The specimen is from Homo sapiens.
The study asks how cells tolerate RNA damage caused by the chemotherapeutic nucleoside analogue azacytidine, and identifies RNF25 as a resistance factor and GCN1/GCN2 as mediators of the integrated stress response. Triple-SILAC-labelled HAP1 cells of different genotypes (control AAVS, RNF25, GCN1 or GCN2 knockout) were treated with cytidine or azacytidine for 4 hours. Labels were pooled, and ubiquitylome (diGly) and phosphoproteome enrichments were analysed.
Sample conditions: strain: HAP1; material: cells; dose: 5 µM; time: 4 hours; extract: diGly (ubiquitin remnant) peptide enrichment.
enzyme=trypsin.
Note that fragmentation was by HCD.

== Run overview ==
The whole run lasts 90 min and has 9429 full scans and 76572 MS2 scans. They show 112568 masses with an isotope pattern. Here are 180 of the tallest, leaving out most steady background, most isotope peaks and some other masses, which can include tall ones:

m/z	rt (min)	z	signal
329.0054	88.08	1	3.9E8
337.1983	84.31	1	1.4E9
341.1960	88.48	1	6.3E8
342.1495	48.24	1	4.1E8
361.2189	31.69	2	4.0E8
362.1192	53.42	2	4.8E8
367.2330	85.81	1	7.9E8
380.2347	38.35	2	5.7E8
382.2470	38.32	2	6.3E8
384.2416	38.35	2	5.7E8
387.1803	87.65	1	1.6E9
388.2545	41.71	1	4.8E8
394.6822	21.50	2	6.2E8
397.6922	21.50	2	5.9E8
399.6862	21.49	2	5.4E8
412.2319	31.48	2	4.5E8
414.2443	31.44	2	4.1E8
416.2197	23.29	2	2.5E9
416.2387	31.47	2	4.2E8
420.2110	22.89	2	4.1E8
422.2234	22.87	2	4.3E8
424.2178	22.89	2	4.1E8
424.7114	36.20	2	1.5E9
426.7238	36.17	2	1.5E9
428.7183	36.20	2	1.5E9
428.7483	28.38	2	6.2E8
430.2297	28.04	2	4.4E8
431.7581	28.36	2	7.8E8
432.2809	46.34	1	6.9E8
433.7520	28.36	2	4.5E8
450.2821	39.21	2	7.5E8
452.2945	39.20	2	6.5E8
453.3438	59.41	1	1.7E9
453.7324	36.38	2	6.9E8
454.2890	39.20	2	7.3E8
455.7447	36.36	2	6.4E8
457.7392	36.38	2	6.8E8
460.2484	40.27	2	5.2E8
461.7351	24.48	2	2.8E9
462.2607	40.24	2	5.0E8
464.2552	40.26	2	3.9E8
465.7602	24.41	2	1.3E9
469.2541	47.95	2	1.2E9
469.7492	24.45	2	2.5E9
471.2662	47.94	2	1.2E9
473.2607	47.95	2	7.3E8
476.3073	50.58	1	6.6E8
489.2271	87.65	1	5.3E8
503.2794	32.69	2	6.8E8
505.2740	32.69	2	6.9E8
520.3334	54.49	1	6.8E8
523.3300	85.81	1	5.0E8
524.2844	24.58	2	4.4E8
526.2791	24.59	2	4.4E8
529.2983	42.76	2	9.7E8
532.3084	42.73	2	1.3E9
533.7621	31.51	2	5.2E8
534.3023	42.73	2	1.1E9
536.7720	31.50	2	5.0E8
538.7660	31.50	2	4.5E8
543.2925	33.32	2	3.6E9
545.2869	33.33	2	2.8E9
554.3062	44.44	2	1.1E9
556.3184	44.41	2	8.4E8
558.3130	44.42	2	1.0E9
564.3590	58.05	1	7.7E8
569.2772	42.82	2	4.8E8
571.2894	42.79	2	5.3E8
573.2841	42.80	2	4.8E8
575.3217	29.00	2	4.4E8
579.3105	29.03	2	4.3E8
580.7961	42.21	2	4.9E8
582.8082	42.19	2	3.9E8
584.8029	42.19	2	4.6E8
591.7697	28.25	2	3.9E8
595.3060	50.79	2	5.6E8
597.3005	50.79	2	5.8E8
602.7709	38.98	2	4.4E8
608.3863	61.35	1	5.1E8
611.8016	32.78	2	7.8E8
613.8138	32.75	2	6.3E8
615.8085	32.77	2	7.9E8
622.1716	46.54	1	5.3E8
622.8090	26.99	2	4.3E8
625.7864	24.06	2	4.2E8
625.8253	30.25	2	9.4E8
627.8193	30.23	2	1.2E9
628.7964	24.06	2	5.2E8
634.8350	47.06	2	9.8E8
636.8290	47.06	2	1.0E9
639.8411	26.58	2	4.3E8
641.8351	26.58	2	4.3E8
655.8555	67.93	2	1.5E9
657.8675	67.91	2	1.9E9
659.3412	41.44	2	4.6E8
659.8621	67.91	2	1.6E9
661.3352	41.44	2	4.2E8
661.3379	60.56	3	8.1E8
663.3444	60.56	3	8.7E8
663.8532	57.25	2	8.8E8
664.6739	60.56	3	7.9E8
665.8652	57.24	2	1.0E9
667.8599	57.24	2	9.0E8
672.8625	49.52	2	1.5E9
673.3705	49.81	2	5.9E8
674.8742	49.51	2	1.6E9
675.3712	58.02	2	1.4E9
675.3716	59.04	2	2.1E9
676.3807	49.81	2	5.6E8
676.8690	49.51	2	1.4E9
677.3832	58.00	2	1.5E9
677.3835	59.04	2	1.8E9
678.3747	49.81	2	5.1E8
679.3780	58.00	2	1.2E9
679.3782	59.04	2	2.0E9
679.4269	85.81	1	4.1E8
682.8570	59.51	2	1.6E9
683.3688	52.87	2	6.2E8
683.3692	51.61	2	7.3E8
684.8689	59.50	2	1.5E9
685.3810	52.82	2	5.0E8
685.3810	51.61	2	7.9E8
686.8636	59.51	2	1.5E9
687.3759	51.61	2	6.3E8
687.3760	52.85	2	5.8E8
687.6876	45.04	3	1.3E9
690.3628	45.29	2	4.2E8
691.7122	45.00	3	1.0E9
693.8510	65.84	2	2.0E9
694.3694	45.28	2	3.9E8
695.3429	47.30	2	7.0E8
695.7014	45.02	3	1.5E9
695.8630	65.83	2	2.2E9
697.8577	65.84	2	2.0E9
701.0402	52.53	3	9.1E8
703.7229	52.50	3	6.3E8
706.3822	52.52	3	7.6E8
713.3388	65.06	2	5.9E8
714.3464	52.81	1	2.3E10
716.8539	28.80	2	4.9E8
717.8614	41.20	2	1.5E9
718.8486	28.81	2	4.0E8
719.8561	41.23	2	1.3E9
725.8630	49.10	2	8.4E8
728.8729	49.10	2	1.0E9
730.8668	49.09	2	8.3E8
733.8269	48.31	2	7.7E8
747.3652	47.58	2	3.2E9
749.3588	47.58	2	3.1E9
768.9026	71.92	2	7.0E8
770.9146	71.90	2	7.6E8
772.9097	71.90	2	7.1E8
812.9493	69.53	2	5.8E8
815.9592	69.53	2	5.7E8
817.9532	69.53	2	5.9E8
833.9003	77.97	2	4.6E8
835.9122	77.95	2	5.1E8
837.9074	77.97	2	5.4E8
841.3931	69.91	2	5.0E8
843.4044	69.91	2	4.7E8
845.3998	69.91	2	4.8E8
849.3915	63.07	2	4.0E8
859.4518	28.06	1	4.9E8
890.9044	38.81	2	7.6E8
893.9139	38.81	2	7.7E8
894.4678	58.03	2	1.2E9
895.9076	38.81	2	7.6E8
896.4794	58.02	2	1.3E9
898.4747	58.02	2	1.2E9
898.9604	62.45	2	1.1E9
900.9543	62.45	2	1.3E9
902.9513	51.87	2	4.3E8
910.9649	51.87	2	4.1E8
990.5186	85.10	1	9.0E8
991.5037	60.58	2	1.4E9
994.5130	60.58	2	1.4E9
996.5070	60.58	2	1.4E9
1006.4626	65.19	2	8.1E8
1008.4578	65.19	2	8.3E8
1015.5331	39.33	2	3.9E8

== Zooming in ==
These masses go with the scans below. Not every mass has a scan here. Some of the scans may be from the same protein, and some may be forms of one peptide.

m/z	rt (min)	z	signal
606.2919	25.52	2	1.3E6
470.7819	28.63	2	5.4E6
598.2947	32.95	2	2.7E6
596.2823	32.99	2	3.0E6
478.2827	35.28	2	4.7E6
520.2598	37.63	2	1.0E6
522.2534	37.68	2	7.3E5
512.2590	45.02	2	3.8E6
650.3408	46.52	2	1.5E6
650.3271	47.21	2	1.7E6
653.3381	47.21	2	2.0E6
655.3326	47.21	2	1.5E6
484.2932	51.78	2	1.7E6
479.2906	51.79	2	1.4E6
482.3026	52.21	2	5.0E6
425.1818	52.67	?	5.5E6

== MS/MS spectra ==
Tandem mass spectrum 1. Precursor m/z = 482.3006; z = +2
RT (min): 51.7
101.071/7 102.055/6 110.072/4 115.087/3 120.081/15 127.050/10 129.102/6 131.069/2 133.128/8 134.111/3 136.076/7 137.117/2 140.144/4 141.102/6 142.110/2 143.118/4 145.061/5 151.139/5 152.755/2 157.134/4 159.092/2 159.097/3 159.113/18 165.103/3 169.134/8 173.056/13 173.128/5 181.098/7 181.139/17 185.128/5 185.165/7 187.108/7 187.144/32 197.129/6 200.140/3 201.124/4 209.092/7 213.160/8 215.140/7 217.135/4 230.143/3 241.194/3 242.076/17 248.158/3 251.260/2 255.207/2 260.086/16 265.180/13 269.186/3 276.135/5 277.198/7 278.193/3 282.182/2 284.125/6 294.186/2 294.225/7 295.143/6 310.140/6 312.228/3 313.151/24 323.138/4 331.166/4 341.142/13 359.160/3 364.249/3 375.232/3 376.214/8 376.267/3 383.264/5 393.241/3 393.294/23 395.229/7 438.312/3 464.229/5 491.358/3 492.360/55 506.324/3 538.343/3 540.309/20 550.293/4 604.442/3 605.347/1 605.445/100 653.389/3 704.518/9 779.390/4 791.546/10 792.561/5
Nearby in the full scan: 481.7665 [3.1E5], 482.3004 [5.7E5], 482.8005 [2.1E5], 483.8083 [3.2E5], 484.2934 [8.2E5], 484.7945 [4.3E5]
Potential peptides:
- GDSVIVVLR[Label:13C(6)] [99%]
Source protein: Small nuclear ribonucleoprotein Sm D2 (SNRPD2, P62316)
Annotated peaks: 181.14: y1; 294.23: y2; 393.29: y3; 492.36: y4; 605.45: y5; 704.52: y6; 791.55: y7; 173.06: b2; 260.09: b3; 359.16: b4; 277.20: y2-NH3; 376.27: y3-NH3; 242.08: b3-H2O; 341.14: b4-H2O; 145.06: a2; 159.11: internal-SV-CO; 185.17: internal-VI-CO; 187.11: internal-SV; 213.16: internal-VI; 312.23: internal-VIV

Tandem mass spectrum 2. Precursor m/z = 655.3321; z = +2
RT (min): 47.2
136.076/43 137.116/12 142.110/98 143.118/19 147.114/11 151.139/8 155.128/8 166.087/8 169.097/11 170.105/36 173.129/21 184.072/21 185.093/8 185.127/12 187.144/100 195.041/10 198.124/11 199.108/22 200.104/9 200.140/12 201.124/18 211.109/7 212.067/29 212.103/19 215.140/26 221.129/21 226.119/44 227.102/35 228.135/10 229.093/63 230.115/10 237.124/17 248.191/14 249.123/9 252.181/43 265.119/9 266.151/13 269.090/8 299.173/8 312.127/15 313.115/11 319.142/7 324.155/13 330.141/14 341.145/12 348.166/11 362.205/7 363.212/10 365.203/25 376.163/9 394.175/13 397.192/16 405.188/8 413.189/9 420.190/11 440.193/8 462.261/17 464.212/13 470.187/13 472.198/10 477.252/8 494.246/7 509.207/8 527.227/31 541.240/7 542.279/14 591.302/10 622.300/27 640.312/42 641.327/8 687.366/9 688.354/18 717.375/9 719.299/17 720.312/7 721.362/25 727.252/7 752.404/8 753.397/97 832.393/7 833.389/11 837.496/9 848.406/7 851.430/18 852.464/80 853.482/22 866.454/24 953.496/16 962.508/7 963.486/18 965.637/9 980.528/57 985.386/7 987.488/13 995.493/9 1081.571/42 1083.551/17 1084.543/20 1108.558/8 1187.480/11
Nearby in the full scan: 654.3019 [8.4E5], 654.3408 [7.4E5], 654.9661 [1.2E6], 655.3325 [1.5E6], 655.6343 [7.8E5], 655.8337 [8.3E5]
Potential peptides:
- NNTQVLINC[+125.0477]R[+10.0083] [90%]
Source protein: Small nuclear ribonucleoprotein Sm D2 (SNRPD2, P62316)
Annotated peaks: 185.13: y1; 413.19: y2; 527.23: y3; 640.31: y4; 753.40: y5; 852.46: y6; 980.53: y7; 1081.57: y8; 229.09: b2; 330.14: b3; 622.30: y4-H2O; 212.07: b2-NH3; 312.13: b3-H2O; 313.12: b3-NH3; 440.19: b4-H2O

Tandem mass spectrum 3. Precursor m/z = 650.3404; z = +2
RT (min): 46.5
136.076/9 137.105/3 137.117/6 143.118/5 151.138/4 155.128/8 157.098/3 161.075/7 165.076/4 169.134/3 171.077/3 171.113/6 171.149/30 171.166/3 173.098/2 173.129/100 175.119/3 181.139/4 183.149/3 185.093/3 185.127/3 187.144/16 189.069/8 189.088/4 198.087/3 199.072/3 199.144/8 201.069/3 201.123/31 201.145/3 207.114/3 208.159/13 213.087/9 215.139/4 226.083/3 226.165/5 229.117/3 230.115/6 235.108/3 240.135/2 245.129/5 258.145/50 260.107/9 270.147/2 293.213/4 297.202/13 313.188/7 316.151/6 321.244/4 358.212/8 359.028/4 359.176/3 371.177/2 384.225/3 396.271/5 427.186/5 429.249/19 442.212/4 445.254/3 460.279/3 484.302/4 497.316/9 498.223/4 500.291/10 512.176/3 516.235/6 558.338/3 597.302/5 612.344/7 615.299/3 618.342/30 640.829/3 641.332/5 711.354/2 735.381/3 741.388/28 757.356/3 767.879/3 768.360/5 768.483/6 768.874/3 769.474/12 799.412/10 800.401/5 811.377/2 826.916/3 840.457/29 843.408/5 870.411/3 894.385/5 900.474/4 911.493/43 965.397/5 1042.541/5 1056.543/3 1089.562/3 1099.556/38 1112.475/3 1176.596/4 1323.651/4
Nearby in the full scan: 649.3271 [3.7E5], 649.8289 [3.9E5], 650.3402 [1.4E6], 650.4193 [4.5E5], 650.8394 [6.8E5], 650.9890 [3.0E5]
Potential peptides:
- SLGMAVEDTVAAK[Label:13C(6)15N(2)] [99%]
Source protein: Ketimine reductase mu-crystallin (CRYM, Q14894)
Annotated peaks: 155.13: y1; 226.17: y2; 297.20: y3; 396.27: y4; 497.32: y5; 612.34: y6; 741.39: y7; 840.46: y8; 911.49: y9; 1042.54: y10; 1099.56: y11; 201.12: b2; 258.15: b3; 137.12: y1-H2O; 240.14: b3-H2O; 371.18: b4-H2O; 442.21: b5-H2O; 173.13: a2; 641.33: precursor-H2O²⁺; 143.12: internal-LG-CO; 161.08: internal-GM-CO; 171.11: internal-LG; 189.07: internal-GM; 229.12: internal-VE; 260.11: internal-GMA; 316.15: internal-DTV; 359.18: internal-GMAV

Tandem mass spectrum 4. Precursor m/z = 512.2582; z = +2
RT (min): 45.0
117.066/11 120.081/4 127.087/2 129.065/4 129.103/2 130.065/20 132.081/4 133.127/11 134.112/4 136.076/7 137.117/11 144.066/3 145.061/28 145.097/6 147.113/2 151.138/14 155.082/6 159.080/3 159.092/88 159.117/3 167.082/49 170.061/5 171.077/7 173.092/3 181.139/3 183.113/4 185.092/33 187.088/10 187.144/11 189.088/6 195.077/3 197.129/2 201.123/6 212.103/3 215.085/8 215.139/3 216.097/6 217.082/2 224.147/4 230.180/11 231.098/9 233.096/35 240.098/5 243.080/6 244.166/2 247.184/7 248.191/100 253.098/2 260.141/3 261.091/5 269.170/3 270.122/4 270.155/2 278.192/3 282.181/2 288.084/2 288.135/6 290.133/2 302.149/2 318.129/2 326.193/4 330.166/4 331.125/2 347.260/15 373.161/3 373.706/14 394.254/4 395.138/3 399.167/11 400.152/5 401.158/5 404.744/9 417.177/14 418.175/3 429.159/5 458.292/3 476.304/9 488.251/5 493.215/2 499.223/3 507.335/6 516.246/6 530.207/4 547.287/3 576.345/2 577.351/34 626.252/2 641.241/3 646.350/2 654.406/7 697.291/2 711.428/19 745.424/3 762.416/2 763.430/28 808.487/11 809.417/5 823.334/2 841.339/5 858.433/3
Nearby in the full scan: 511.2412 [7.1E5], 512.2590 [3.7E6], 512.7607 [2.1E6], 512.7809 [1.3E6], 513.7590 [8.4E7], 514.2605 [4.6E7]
Potential peptides:
- EMWTEVPK[Label:2H(4)] [99%]
Source protein: Small nuclear ribonucleoprotein Sm D2 (SNRPD2, P62316)
Annotated peaks: 151.14: y1; 248.19: y2; 347.26: y3; 476.30: y4; 577.35: y5; 763.43: y6; 261.09: b2; 133.13: y1-H2O; 134.11: y1-NH3; 230.18: y2-H2O; 458.29: y4-H2O; 745.42: y6-H2O; 373.71: y6-NH3²⁺; 243.08: b2-H2O; 429.16: b3-H2O; 530.21: b4-H2O; 233.10: a2; 197.13: internal-VP; 231.10: internal-TE; 260.14: internal-WT-CO; 270.12: internal-WT-H2O; 288.14: internal-WT; 290.13: internal-MW-CO; 318.13: internal-MW; 330.17: internal-TEV; 399.17: internal-WTE-H2O; 417.18: internal-WTE; 516.25: internal-WTEV; 159.09: immonium W

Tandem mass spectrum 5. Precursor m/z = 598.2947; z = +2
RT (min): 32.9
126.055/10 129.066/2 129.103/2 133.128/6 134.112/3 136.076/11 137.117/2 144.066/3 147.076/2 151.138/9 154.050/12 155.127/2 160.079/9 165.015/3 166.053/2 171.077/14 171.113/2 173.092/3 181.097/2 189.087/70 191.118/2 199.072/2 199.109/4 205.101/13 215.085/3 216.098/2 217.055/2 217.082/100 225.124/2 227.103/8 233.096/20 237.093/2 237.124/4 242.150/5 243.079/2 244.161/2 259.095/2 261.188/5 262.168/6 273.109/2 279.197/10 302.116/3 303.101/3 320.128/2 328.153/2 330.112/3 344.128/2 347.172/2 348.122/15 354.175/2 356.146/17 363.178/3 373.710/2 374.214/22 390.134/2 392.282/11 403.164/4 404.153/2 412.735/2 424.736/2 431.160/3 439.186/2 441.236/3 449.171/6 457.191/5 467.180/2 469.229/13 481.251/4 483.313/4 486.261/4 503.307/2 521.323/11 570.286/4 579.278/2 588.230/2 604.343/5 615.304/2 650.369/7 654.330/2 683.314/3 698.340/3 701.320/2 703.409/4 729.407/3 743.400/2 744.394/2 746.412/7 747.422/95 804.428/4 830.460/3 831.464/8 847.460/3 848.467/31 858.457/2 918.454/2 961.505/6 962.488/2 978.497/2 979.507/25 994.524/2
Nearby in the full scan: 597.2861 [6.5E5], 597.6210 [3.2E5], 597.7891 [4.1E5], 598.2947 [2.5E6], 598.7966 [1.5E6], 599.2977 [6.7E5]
Potential peptides:
- SEMTPEELQK[Label:2H(4)] [99%]
Source protein: Small nuclear ribonucleoprotein Sm D2 (SNRPD2, P62316)
Annotated peaks: 151.14: y1; 279.20: y2; 392.28: y3; 521.32: y4; 650.37: y5; 747.42: y6; 374.21: y6²⁺; 848.47: y7; 424.74: y7²⁺; 979.51: y8; 217.08: b2; 348.12: b3; 449.17: b4; 133.13: y1-H2O; 134.11: y1-NH3; 261.19: y2-H2O; 262.17: y2-NH3; 729.41: y6-H2O; 830.46: y7-H2O; 961.51: y8-H2O; 962.49: y8-NH3; 481.25: y8-H2O²⁺; 199.07: b2-H2O; 330.11: b3-H2O; 431.16: b4-H2O; 189.09: a2; 320.13: a3; 171.11: internal-TP-CO; 181.10: internal-TP-H2O; 199.11: internal-TP; 205.10: internal-MT-CO; 215.09: internal-MT-H2O; 227.10: internal-PE; 233.10: internal-MT; 242.15: internal-LQ; 259.10: internal-EE; 328.15: internal-TPE; 356.15: internal-PEE; 457.19: internal-TPEE; 469.23: internal-PEEL

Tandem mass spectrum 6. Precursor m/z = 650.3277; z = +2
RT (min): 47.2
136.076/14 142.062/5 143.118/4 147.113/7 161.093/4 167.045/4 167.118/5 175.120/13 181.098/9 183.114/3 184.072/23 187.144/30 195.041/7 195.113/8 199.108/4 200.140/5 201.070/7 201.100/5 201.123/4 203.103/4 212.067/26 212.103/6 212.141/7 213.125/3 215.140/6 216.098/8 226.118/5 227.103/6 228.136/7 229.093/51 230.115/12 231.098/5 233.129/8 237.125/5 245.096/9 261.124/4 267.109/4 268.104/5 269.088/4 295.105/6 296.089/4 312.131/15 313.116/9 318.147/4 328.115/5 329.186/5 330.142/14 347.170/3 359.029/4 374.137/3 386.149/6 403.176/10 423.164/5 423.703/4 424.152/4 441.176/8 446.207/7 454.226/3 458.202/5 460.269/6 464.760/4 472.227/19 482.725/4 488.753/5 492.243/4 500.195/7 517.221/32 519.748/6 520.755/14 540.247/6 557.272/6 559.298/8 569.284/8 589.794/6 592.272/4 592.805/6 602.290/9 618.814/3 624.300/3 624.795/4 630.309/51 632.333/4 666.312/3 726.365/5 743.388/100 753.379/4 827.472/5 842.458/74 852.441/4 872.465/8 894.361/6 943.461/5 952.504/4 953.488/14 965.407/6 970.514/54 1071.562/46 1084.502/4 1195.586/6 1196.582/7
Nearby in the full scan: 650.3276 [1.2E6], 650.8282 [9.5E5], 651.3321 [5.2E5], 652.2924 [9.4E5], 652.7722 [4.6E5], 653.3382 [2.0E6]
Compared with scan 2, this peptide measures about 10.01 Da lighter. Shared peaks include that scan's b2 and b3. Moved by the same mass: scan 2's y1 to 175.12, y2 to 403.18, y3 to 517.22, y4 to 630.31, y5 to 743.39.
Potential peptides:
- NNTQVLINC[+125.0477]R [90%]
Source protein: Small nuclear ribonucleoprotein Sm D2 (SNRPD2, P62316)
Annotated peaks: 175.12: y1; 403.18: y2; 517.22: y3; 630.31: y4; 743.39: y5; 842.46: y6; 970.51: y7; 1071.56: y8; 229.09: b2; 330.14: b3; 458.20: b4; 557.27: b5; 386.15: y2-NH3; 500.20: y3-NH3; 726.37: y5-NH3; 953.49: y7-NH3; 212.07: b2-NH3; 312.13: b3-H2O; 313.12: b3-NH3; 441.18: b4-NH3; 540.25: b5-NH3; 201.10: a2; 200.14: internal-QV-CO; 212.10: internal-TQ-H2O; 216.10: internal-NT; 228.14: internal-QV; 230.12: internal-TQ

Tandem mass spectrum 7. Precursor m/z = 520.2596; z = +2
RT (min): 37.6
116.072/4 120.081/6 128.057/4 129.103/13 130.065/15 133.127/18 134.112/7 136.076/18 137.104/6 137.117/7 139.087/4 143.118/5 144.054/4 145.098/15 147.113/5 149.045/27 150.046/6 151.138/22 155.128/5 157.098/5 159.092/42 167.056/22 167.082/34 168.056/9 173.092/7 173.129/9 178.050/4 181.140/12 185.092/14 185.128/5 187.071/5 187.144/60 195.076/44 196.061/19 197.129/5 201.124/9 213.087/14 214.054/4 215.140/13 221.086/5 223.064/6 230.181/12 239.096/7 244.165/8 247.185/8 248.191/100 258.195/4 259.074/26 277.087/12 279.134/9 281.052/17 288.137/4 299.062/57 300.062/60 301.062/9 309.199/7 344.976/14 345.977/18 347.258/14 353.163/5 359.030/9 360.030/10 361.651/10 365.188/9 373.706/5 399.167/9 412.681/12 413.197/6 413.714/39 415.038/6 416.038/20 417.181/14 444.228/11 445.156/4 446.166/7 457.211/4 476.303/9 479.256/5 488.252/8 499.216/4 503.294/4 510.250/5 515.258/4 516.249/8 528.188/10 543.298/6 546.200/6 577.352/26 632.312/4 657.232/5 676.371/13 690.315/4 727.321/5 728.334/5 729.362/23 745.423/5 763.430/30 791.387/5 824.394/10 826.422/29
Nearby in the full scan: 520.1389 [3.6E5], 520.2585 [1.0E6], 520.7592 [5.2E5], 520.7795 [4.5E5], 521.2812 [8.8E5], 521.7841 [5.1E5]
Compared with scan 4, this peptide measures about 16.00 Da heavier. The peaks in common include that scan's y1, y2, y3, y4, y5 and y6. Moved by the same mass: that scan's b2 to 277.09.
Potential peptides:
- EM[Oxidation]WTEVPK[Label:2H(4)] [99%]
Source protein: Small nuclear ribonucleoprotein Sm D2 (SNRPD2, P62316)
Annotated peaks: 151.14: y1; 248.19: y2; 347.26: y3; 476.30: y4; 577.35: y5; 763.43: y6; 277.09: b2; 133.13: y1-H2O; 134.11: y1-NH3; 230.18: y2-H2O; 745.42: y6-H2O; 373.71: y6-NH3²⁺; 213.09: b2-CH4SO; 259.07: b2-H2O; 399.17: b3-CH4SO; 445.16: b3-H2O; 546.20: b4-H2O; 417.18: internal-WTE; 516.25: internal-WTEV; 159.09: immonium W

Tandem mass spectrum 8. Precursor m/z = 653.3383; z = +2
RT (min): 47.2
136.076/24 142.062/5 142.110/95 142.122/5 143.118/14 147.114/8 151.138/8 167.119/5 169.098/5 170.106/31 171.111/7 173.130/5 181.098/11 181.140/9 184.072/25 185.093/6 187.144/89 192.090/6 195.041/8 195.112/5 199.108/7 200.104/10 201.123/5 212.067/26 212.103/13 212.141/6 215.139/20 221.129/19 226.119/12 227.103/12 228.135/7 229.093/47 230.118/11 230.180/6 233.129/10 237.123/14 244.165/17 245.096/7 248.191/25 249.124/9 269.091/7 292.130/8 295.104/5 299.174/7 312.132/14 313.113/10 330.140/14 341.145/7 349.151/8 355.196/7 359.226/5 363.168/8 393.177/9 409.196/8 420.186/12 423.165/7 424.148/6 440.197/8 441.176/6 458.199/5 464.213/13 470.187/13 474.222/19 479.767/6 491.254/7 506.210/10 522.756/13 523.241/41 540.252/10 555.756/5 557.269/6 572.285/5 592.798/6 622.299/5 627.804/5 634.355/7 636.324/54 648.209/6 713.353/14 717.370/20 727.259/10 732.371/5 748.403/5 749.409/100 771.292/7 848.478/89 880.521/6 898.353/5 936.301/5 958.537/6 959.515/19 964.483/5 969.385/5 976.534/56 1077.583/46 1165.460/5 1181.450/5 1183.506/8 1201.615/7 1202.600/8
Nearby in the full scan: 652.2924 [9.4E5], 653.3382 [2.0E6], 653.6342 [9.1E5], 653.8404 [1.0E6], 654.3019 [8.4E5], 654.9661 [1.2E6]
Compared with scan 6, the neutral mass is about 6.02 Da heavier. Recurring here: scan 6's b2, b3, b4 and b5. Moved by the same mass: scan 6's y1 to 181.14, y2 to 409.20, y3 to 523.24, y4 to 636.32, y5 to 749.41.
Potential peptides:
- NNTQVLINC[+125.0477]R[+6.0201] [90%]
Source protein: Small nuclear ribonucleoprotein Sm D2 (SNRPD2, P62316)
Annotated peaks: 181.14: y1; 409.20: y2; 523.24: y3; 636.32: y4; 749.41: y5; 848.48: y6; 976.53: y7; 1077.58: y8; 229.09: b2; 330.14: b3; 458.20: b4; 557.27: b5; 506.21: y3-NH3; 959.52: y7-NH3; 212.07: b2-NH3; 312.13: b3-H2O; 313.11: b3-NH3; 441.18: b4-NH3

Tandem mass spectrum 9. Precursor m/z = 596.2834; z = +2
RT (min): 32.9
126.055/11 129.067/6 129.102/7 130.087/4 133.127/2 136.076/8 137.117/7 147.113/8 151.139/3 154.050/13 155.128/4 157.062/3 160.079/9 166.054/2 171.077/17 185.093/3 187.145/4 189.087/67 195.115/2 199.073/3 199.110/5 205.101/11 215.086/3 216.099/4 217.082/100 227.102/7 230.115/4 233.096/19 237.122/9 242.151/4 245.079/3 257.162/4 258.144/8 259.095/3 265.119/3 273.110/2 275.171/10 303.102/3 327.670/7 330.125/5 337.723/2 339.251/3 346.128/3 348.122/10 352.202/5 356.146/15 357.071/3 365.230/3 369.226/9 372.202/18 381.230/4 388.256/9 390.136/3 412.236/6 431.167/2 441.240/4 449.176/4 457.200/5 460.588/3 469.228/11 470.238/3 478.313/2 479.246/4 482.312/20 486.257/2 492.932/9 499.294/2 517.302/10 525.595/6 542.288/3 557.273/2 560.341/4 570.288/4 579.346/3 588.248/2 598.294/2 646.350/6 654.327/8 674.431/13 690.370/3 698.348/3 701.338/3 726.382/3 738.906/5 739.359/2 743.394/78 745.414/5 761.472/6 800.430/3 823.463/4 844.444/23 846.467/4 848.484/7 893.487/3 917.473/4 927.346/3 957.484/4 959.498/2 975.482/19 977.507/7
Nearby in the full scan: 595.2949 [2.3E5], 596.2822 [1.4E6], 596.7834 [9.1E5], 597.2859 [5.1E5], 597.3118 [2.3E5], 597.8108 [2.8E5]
Against scan 5, the neutral mass is about 4.02 Da lighter. Shared peaks include that scan's b2, b3 and b4. Shifted by that mass: that scan's y1 to 147.11, y2 to 275.17, y3 to 388.26, y4 to 517.30, y5 to 646.35.
Potential peptides:
- SEMTPEELQK [99%]
Source protein: Small nuclear ribonucleoprotein Sm D2 (SNRPD2, P62316)
Annotated peaks: 147.11: y1; 275.17: y2; 388.26: y3; 517.30: y4; 646.35: y5; 743.39: y6; 372.20: y6²⁺; 844.44: y7; 975.48: y8; 217.08: b2; 348.12: b3; 449.18: b4; 129.10: y1-H2O; 130.09: y1-NH3; 257.16: y2-H2O; 258.14: y2-NH3; 499.29: y4-H2O; 957.48: y8-H2O; 479.25: y8-H2O²⁺; 199.07: b2-H2O; 431.17: b4-H2O; 189.09: a2; 199.11: internal-TP; 205.10: internal-MT-CO; 215.09: internal-MT-H2O; 227.10: internal-PE; 233.10: internal-MT; 242.15: internal-LQ; 259.10: internal-EE; 356.15: internal-PEE; 469.23: internal-PEEL

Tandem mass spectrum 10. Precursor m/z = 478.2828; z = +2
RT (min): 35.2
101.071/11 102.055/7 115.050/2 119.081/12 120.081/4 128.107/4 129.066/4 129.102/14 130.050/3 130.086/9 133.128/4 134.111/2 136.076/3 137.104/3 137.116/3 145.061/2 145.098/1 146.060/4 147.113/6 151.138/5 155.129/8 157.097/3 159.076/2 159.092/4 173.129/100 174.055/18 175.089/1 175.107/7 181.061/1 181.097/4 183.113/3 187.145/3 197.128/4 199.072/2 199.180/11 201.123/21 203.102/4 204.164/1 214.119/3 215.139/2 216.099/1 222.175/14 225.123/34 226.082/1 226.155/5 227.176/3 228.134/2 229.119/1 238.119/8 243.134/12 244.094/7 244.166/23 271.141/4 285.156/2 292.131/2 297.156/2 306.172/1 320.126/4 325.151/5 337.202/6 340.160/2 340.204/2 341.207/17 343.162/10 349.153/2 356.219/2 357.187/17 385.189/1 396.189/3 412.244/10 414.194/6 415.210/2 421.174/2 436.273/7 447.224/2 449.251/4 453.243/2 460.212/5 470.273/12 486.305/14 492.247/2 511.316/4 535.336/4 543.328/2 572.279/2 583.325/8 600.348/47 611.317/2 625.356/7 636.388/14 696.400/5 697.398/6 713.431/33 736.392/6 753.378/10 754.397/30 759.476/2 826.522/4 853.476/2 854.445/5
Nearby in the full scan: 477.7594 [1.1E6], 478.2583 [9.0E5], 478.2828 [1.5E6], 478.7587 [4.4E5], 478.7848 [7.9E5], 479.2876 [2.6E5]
Potential peptides:
- [Acetyl]-SLLNK[GG]PK [99%]
Source protein: Small nuclear ribonucleoprotein Sm D2 (SNRPD2, P62316)
Annotated peaks: 147.11: y1; 244.17: y2; 486.31: y3; 600.35: y4; 713.43: y5; 826.52: y6; 130.05: b1; 243.13: b2; 356.22: b3; 129.10: y1-H2O; 130.09: y1-NH3; 226.16: y2-H2O; 583.33: y4-NH3; 696.40: y5-NH3; 225.12: b2-H2O; 102.06: a1; 215.14: a2; 470.27: internal-LNK[GG]

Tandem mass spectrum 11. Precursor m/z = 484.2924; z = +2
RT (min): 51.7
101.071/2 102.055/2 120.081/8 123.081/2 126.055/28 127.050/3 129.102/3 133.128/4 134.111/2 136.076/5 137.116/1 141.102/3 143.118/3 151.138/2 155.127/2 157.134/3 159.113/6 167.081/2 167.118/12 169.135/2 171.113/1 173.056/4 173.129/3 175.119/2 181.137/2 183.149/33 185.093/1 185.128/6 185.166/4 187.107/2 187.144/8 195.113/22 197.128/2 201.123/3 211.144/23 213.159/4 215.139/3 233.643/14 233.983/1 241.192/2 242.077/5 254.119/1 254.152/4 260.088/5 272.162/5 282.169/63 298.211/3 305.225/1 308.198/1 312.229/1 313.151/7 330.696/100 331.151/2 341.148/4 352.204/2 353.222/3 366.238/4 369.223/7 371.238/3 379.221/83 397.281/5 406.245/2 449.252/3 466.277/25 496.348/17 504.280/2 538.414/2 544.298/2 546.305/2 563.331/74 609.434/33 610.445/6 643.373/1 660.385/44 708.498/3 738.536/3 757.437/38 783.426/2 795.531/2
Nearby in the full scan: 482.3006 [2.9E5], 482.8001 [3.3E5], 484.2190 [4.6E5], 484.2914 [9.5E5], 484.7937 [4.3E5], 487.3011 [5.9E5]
Compared with scan 1, the neutral mass is about 3.98 Da heavier. The peaks in common include scan 1's b2 and b3. Shifted by that mass: scan 1's y1 to 185.13, y2 to 298.21, y3 to 397.28, y4 to 496.35, y5 to 609.43.
Potential peptides:
- GDSVIVVLR[Label:13C(6)15N(4)] [90%]
Source protein: Small nuclear ribonucleoprotein Sm D2 (SNRPD2, P62316)
Annotated peaks: 185.13: y1; 298.21: y2; 397.28: y3; 496.35: y4; 609.43: y5; 305.23: y5²⁺; 708.50: y6; 795.53: y7; 173.06: b2; 260.09: b3; 167.12: y1-H2O; 242.08: b3-H2O; 341.15: b4-H2O

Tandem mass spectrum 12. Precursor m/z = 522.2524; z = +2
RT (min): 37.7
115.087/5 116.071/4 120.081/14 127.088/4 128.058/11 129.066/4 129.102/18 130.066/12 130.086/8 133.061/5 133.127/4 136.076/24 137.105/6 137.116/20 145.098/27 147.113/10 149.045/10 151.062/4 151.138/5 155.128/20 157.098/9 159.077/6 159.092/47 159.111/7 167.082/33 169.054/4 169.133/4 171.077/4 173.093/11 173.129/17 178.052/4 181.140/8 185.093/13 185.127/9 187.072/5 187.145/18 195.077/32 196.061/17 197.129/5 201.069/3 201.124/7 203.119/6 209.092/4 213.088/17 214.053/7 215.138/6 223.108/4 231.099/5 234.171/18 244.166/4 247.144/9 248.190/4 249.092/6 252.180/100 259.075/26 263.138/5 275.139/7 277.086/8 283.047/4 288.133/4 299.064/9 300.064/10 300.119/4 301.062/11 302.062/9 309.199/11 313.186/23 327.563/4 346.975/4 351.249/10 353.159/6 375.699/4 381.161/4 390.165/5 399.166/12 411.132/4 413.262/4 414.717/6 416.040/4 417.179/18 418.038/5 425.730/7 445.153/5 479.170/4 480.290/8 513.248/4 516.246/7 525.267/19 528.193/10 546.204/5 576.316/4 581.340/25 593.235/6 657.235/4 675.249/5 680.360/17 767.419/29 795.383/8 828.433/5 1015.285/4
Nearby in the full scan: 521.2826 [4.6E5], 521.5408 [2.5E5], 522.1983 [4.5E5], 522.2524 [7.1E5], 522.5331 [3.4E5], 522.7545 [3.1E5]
Relative to scan 7, this peptide measures about 3.99 Da heavier. Recurring here: scan 7's b2. Moved by the same mass: that scan's y1 to 155.13, y2 to 252.18, y3 to 351.25, y4 to 480.29, y5 to 581.34.
Potential peptides:
- EM[Oxidation]WTEVPK[Label:13C(6)15N(2)] [99%]
Source protein: Small nuclear ribonucleoprotein Sm D2 (SNRPD2, P62316)
Annotated peaks: 155.13: y1; 252.18: y2; 351.25: y3; 480.29: y4; 581.34: y5; 767.42: y6; 277.09: b2; 137.12: y1-H2O; 234.17: y2-H2O; 375.70: y6-NH3²⁺; 213.09: b2-CH4SO; 259.08: b2-H2O; 399.17: b3-CH4SO; 445.15: b3-H2O; 546.20: b4-H2O; 675.25: b5-H2O; 249.09: a2; 513.25: precursor-H2O²⁺; 417.18: internal-WTE; 516.25: internal-WTEV; 159.09: immonium W

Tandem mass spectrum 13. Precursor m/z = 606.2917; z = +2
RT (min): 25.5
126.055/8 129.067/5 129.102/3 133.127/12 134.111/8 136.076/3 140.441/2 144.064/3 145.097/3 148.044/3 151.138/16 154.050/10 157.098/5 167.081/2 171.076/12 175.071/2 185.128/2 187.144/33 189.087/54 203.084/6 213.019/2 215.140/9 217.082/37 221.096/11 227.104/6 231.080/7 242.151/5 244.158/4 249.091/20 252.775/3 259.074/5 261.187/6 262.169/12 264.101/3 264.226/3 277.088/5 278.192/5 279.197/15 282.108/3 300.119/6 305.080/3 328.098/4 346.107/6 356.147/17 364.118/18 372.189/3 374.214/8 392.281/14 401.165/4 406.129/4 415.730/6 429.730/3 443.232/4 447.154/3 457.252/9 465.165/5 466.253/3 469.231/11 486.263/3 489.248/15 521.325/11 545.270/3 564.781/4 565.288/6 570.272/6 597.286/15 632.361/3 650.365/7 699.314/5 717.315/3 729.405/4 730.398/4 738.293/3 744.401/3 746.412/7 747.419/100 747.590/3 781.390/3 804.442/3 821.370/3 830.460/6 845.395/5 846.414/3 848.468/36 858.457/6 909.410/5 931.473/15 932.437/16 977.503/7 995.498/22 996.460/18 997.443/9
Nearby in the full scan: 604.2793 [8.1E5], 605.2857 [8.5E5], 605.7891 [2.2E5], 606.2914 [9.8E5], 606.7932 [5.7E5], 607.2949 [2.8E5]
Relative to scan 5, this peptide measures about 15.99 Da heavier. Recurring here: that scan's y1, y2, y3, y4, y5, y6, y6²⁺ and y7. Shifted by that mass: scan 5's b3 to 364.12, b4 to 465.17, y8 to 995.50.
Potential peptides:
- SEM[Oxidation]TPEELQK[Label:2H(4)] [99%]
Source protein: Small nuclear ribonucleoprotein Sm D2 (SNRPD2, P62316)
Annotated peaks: 151.14: y1; 279.20: y2; 392.28: y3; 521.33: y4; 650.37: y5; 747.42: y6; 374.21: y6²⁺; 848.47: y7; 995.50: y8; 217.08: b2; 364.12: b3; 465.17: b4; 133.13: y1-H2O; 134.11: y1-NH3; 261.19: y2-H2O; 262.17: y2-NH3; 632.36: y5-H2O; 729.41: y6-H2O; 730.40: y6-NH3; 830.46: y7-H2O; 415.73: y7-H2O²⁺; 489.25: y8-H2O²⁺; 300.12: b3-CH4SO; 346.11: b3-H2O; 401.17: b4-CH4SO; 447.15: b4-H2O; 997.44: b9-CH4SO; 189.09: a2; 597.29: precursor-H2O²⁺; 221.10: internal-M[Oxidation]T-CO; 227.10: internal-PE; 231.08: internal-M[Oxidation]T-H2O; 242.15: internal-LQ; 249.09: internal-M[Oxidation]T; 259.07: internal-EM[Oxidation]-H2O; 277.09: internal-EM[Oxidation]; 356.15: internal-PEE; 469.23: internal-PEEL

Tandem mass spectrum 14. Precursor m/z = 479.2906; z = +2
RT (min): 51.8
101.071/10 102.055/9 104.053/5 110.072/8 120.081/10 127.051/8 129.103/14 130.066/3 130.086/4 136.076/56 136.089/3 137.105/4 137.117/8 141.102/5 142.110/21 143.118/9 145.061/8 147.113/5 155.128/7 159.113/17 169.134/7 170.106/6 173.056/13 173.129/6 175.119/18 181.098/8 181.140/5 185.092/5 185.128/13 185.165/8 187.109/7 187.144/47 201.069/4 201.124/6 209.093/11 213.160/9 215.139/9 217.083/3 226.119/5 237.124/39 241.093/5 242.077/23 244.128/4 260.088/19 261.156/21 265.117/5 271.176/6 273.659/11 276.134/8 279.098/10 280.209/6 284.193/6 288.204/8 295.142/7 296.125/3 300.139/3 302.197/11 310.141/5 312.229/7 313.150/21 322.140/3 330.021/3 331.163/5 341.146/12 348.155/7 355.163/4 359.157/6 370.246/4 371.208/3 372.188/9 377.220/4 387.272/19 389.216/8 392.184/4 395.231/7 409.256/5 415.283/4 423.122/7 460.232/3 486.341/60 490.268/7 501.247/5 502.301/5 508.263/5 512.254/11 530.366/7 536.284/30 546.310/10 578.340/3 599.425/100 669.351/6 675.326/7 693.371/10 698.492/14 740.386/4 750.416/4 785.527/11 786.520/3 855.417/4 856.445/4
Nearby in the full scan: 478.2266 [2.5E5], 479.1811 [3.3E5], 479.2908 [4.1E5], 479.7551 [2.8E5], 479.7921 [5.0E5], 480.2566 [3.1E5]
Relative to scan 1, the neutral mass is about 6.02 Da lighter. Shared peaks include scan 1's b2, b3 and b4. Moved by the same mass: that scan's y1 to 175.12, y2 to 288.20, y3 to 387.27, y4 to 486.34, y5 to 599.43.
Potential peptides:
- GDSVIVVLR [99%]
Source protein: Small nuclear ribonucleoprotein Sm D2 (SNRPD2, P62316)
Annotated peaks: 175.12: y1; 288.20: y2; 387.27: y3; 486.34: y4; 599.43: y5; 698.49: y6; 785.53: y7; 173.06: b2; 260.09: b3; 359.16: b4; 271.18: y2-NH3; 370.25: y3-NH3; 242.08: b3-H2O; 341.15: b4-H2O; 145.06: a2; 331.16: a4; 312.23: internal-VIV

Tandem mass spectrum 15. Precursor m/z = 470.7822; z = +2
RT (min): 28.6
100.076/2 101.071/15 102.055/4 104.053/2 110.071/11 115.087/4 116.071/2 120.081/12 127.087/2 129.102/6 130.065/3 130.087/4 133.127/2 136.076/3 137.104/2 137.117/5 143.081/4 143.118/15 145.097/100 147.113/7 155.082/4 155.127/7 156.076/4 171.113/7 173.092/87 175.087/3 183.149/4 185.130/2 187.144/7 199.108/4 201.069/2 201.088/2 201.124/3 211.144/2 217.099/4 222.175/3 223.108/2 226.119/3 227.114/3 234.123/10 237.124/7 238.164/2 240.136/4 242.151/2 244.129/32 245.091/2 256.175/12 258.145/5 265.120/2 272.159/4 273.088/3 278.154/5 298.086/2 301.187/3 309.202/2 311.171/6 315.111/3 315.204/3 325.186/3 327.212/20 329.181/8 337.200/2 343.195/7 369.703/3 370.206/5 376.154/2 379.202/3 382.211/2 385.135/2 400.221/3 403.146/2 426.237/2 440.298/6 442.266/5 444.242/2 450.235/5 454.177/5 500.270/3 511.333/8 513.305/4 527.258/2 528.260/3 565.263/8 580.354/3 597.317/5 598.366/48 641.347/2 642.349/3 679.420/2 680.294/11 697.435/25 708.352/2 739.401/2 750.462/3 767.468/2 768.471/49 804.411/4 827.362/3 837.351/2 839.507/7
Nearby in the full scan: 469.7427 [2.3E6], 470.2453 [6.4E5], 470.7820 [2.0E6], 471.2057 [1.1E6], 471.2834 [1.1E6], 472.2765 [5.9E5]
Potential peptides:
- TAAVSAIATK[Label:13C(6)15N(2)] [99%]
Source protein: Ketimine reductase mu-crystallin (CRYM, Q14894)
Annotated peaks: 155.13: y1; 256.18: y2; 327.21: y3; 440.30: y4; 511.33: y5; 598.37: y6; 697.44: y7; 768.47: y8; 839.51: y9; 173.09: b2; 244.13: b3; 343.20: b4; 137.12: y1-H2O; 238.16: y2-H2O; 309.20: y3-H2O; 580.35: y6-H2O; 679.42: y7-H2O; 750.46: y8-H2O; 155.08: b2-H2O; 226.12: b3-H2O; 325.19: b4-H2O; 145.10: a2; 315.20: a4; 115.09: internal-AA-CO; 143.08: internal-AA; 143.12: internal-AV-CO; 171.11: internal-AV; 185.13: internal-AI; 240.14: internal-AVS-H2O; 242.15: internal-AAV; 258.15: internal-AVS; 272.16: internal-SAI; 329.18: internal-AAVS

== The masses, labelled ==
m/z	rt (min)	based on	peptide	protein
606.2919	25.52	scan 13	SEM[Oxidation]TPEELQK[Label:2H(4)]	SNRPD2
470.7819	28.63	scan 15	TAAVSAIATK[Label:13C(6)15N(2)]	CRYM
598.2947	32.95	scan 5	SEMTPEELQK[Label:2H(4)]	SNRPD2
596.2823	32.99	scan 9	SEMTPEELQK	SNRPD2
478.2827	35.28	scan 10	[Acetyl]-SLLNK[GG]PK	SNRPD2
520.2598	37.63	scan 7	EM[Oxidation]WTEVPK[Label:2H(4)]	SNRPD2
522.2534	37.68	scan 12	EM[Oxidation]WTEVPK[Label:13C(6)15N(2)]	SNRPD2
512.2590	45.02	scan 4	EMWTEVPK[Label:2H(4)]	SNRPD2
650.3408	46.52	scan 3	SLGMAVEDTVAAK[Label:13C(6)15N(2)]	CRYM
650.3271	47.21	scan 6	NNTQVLINC[+125.0477]R	SNRPD2
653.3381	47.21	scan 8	NNTQVLINC[+125.0477]R[+6.0201]	SNRPD2
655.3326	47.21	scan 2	NNTQVLINC[+125.0477]R[+10.0083]	SNRPD2
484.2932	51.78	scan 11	GDSVIVVLR[Label:13C(6)15N(4)]	SNRPD2
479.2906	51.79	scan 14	GDSVIVVLR	SNRPD2
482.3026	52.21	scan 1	GDSVIVVLR[Label:13C(6)]	SNRPD2
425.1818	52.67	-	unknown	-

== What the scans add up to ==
- Scans 1, 2, 4, 5, 6, 7, 8, 9, 10, 11, 12, 13 and 14: 5 peptides of Small nuclear ribonucleoprotein Sm D2 (SNRPD2, P62316). These scans cover residues 2-18, 38-47, 72-79 and 103-111 of its 118 residues.
- Scans 3 and 15: 2 peptides of Ketimine reductase mu-crystallin (CRYM, Q14894). These scans cover residues 120-129 and 292-304 of its 314 residues.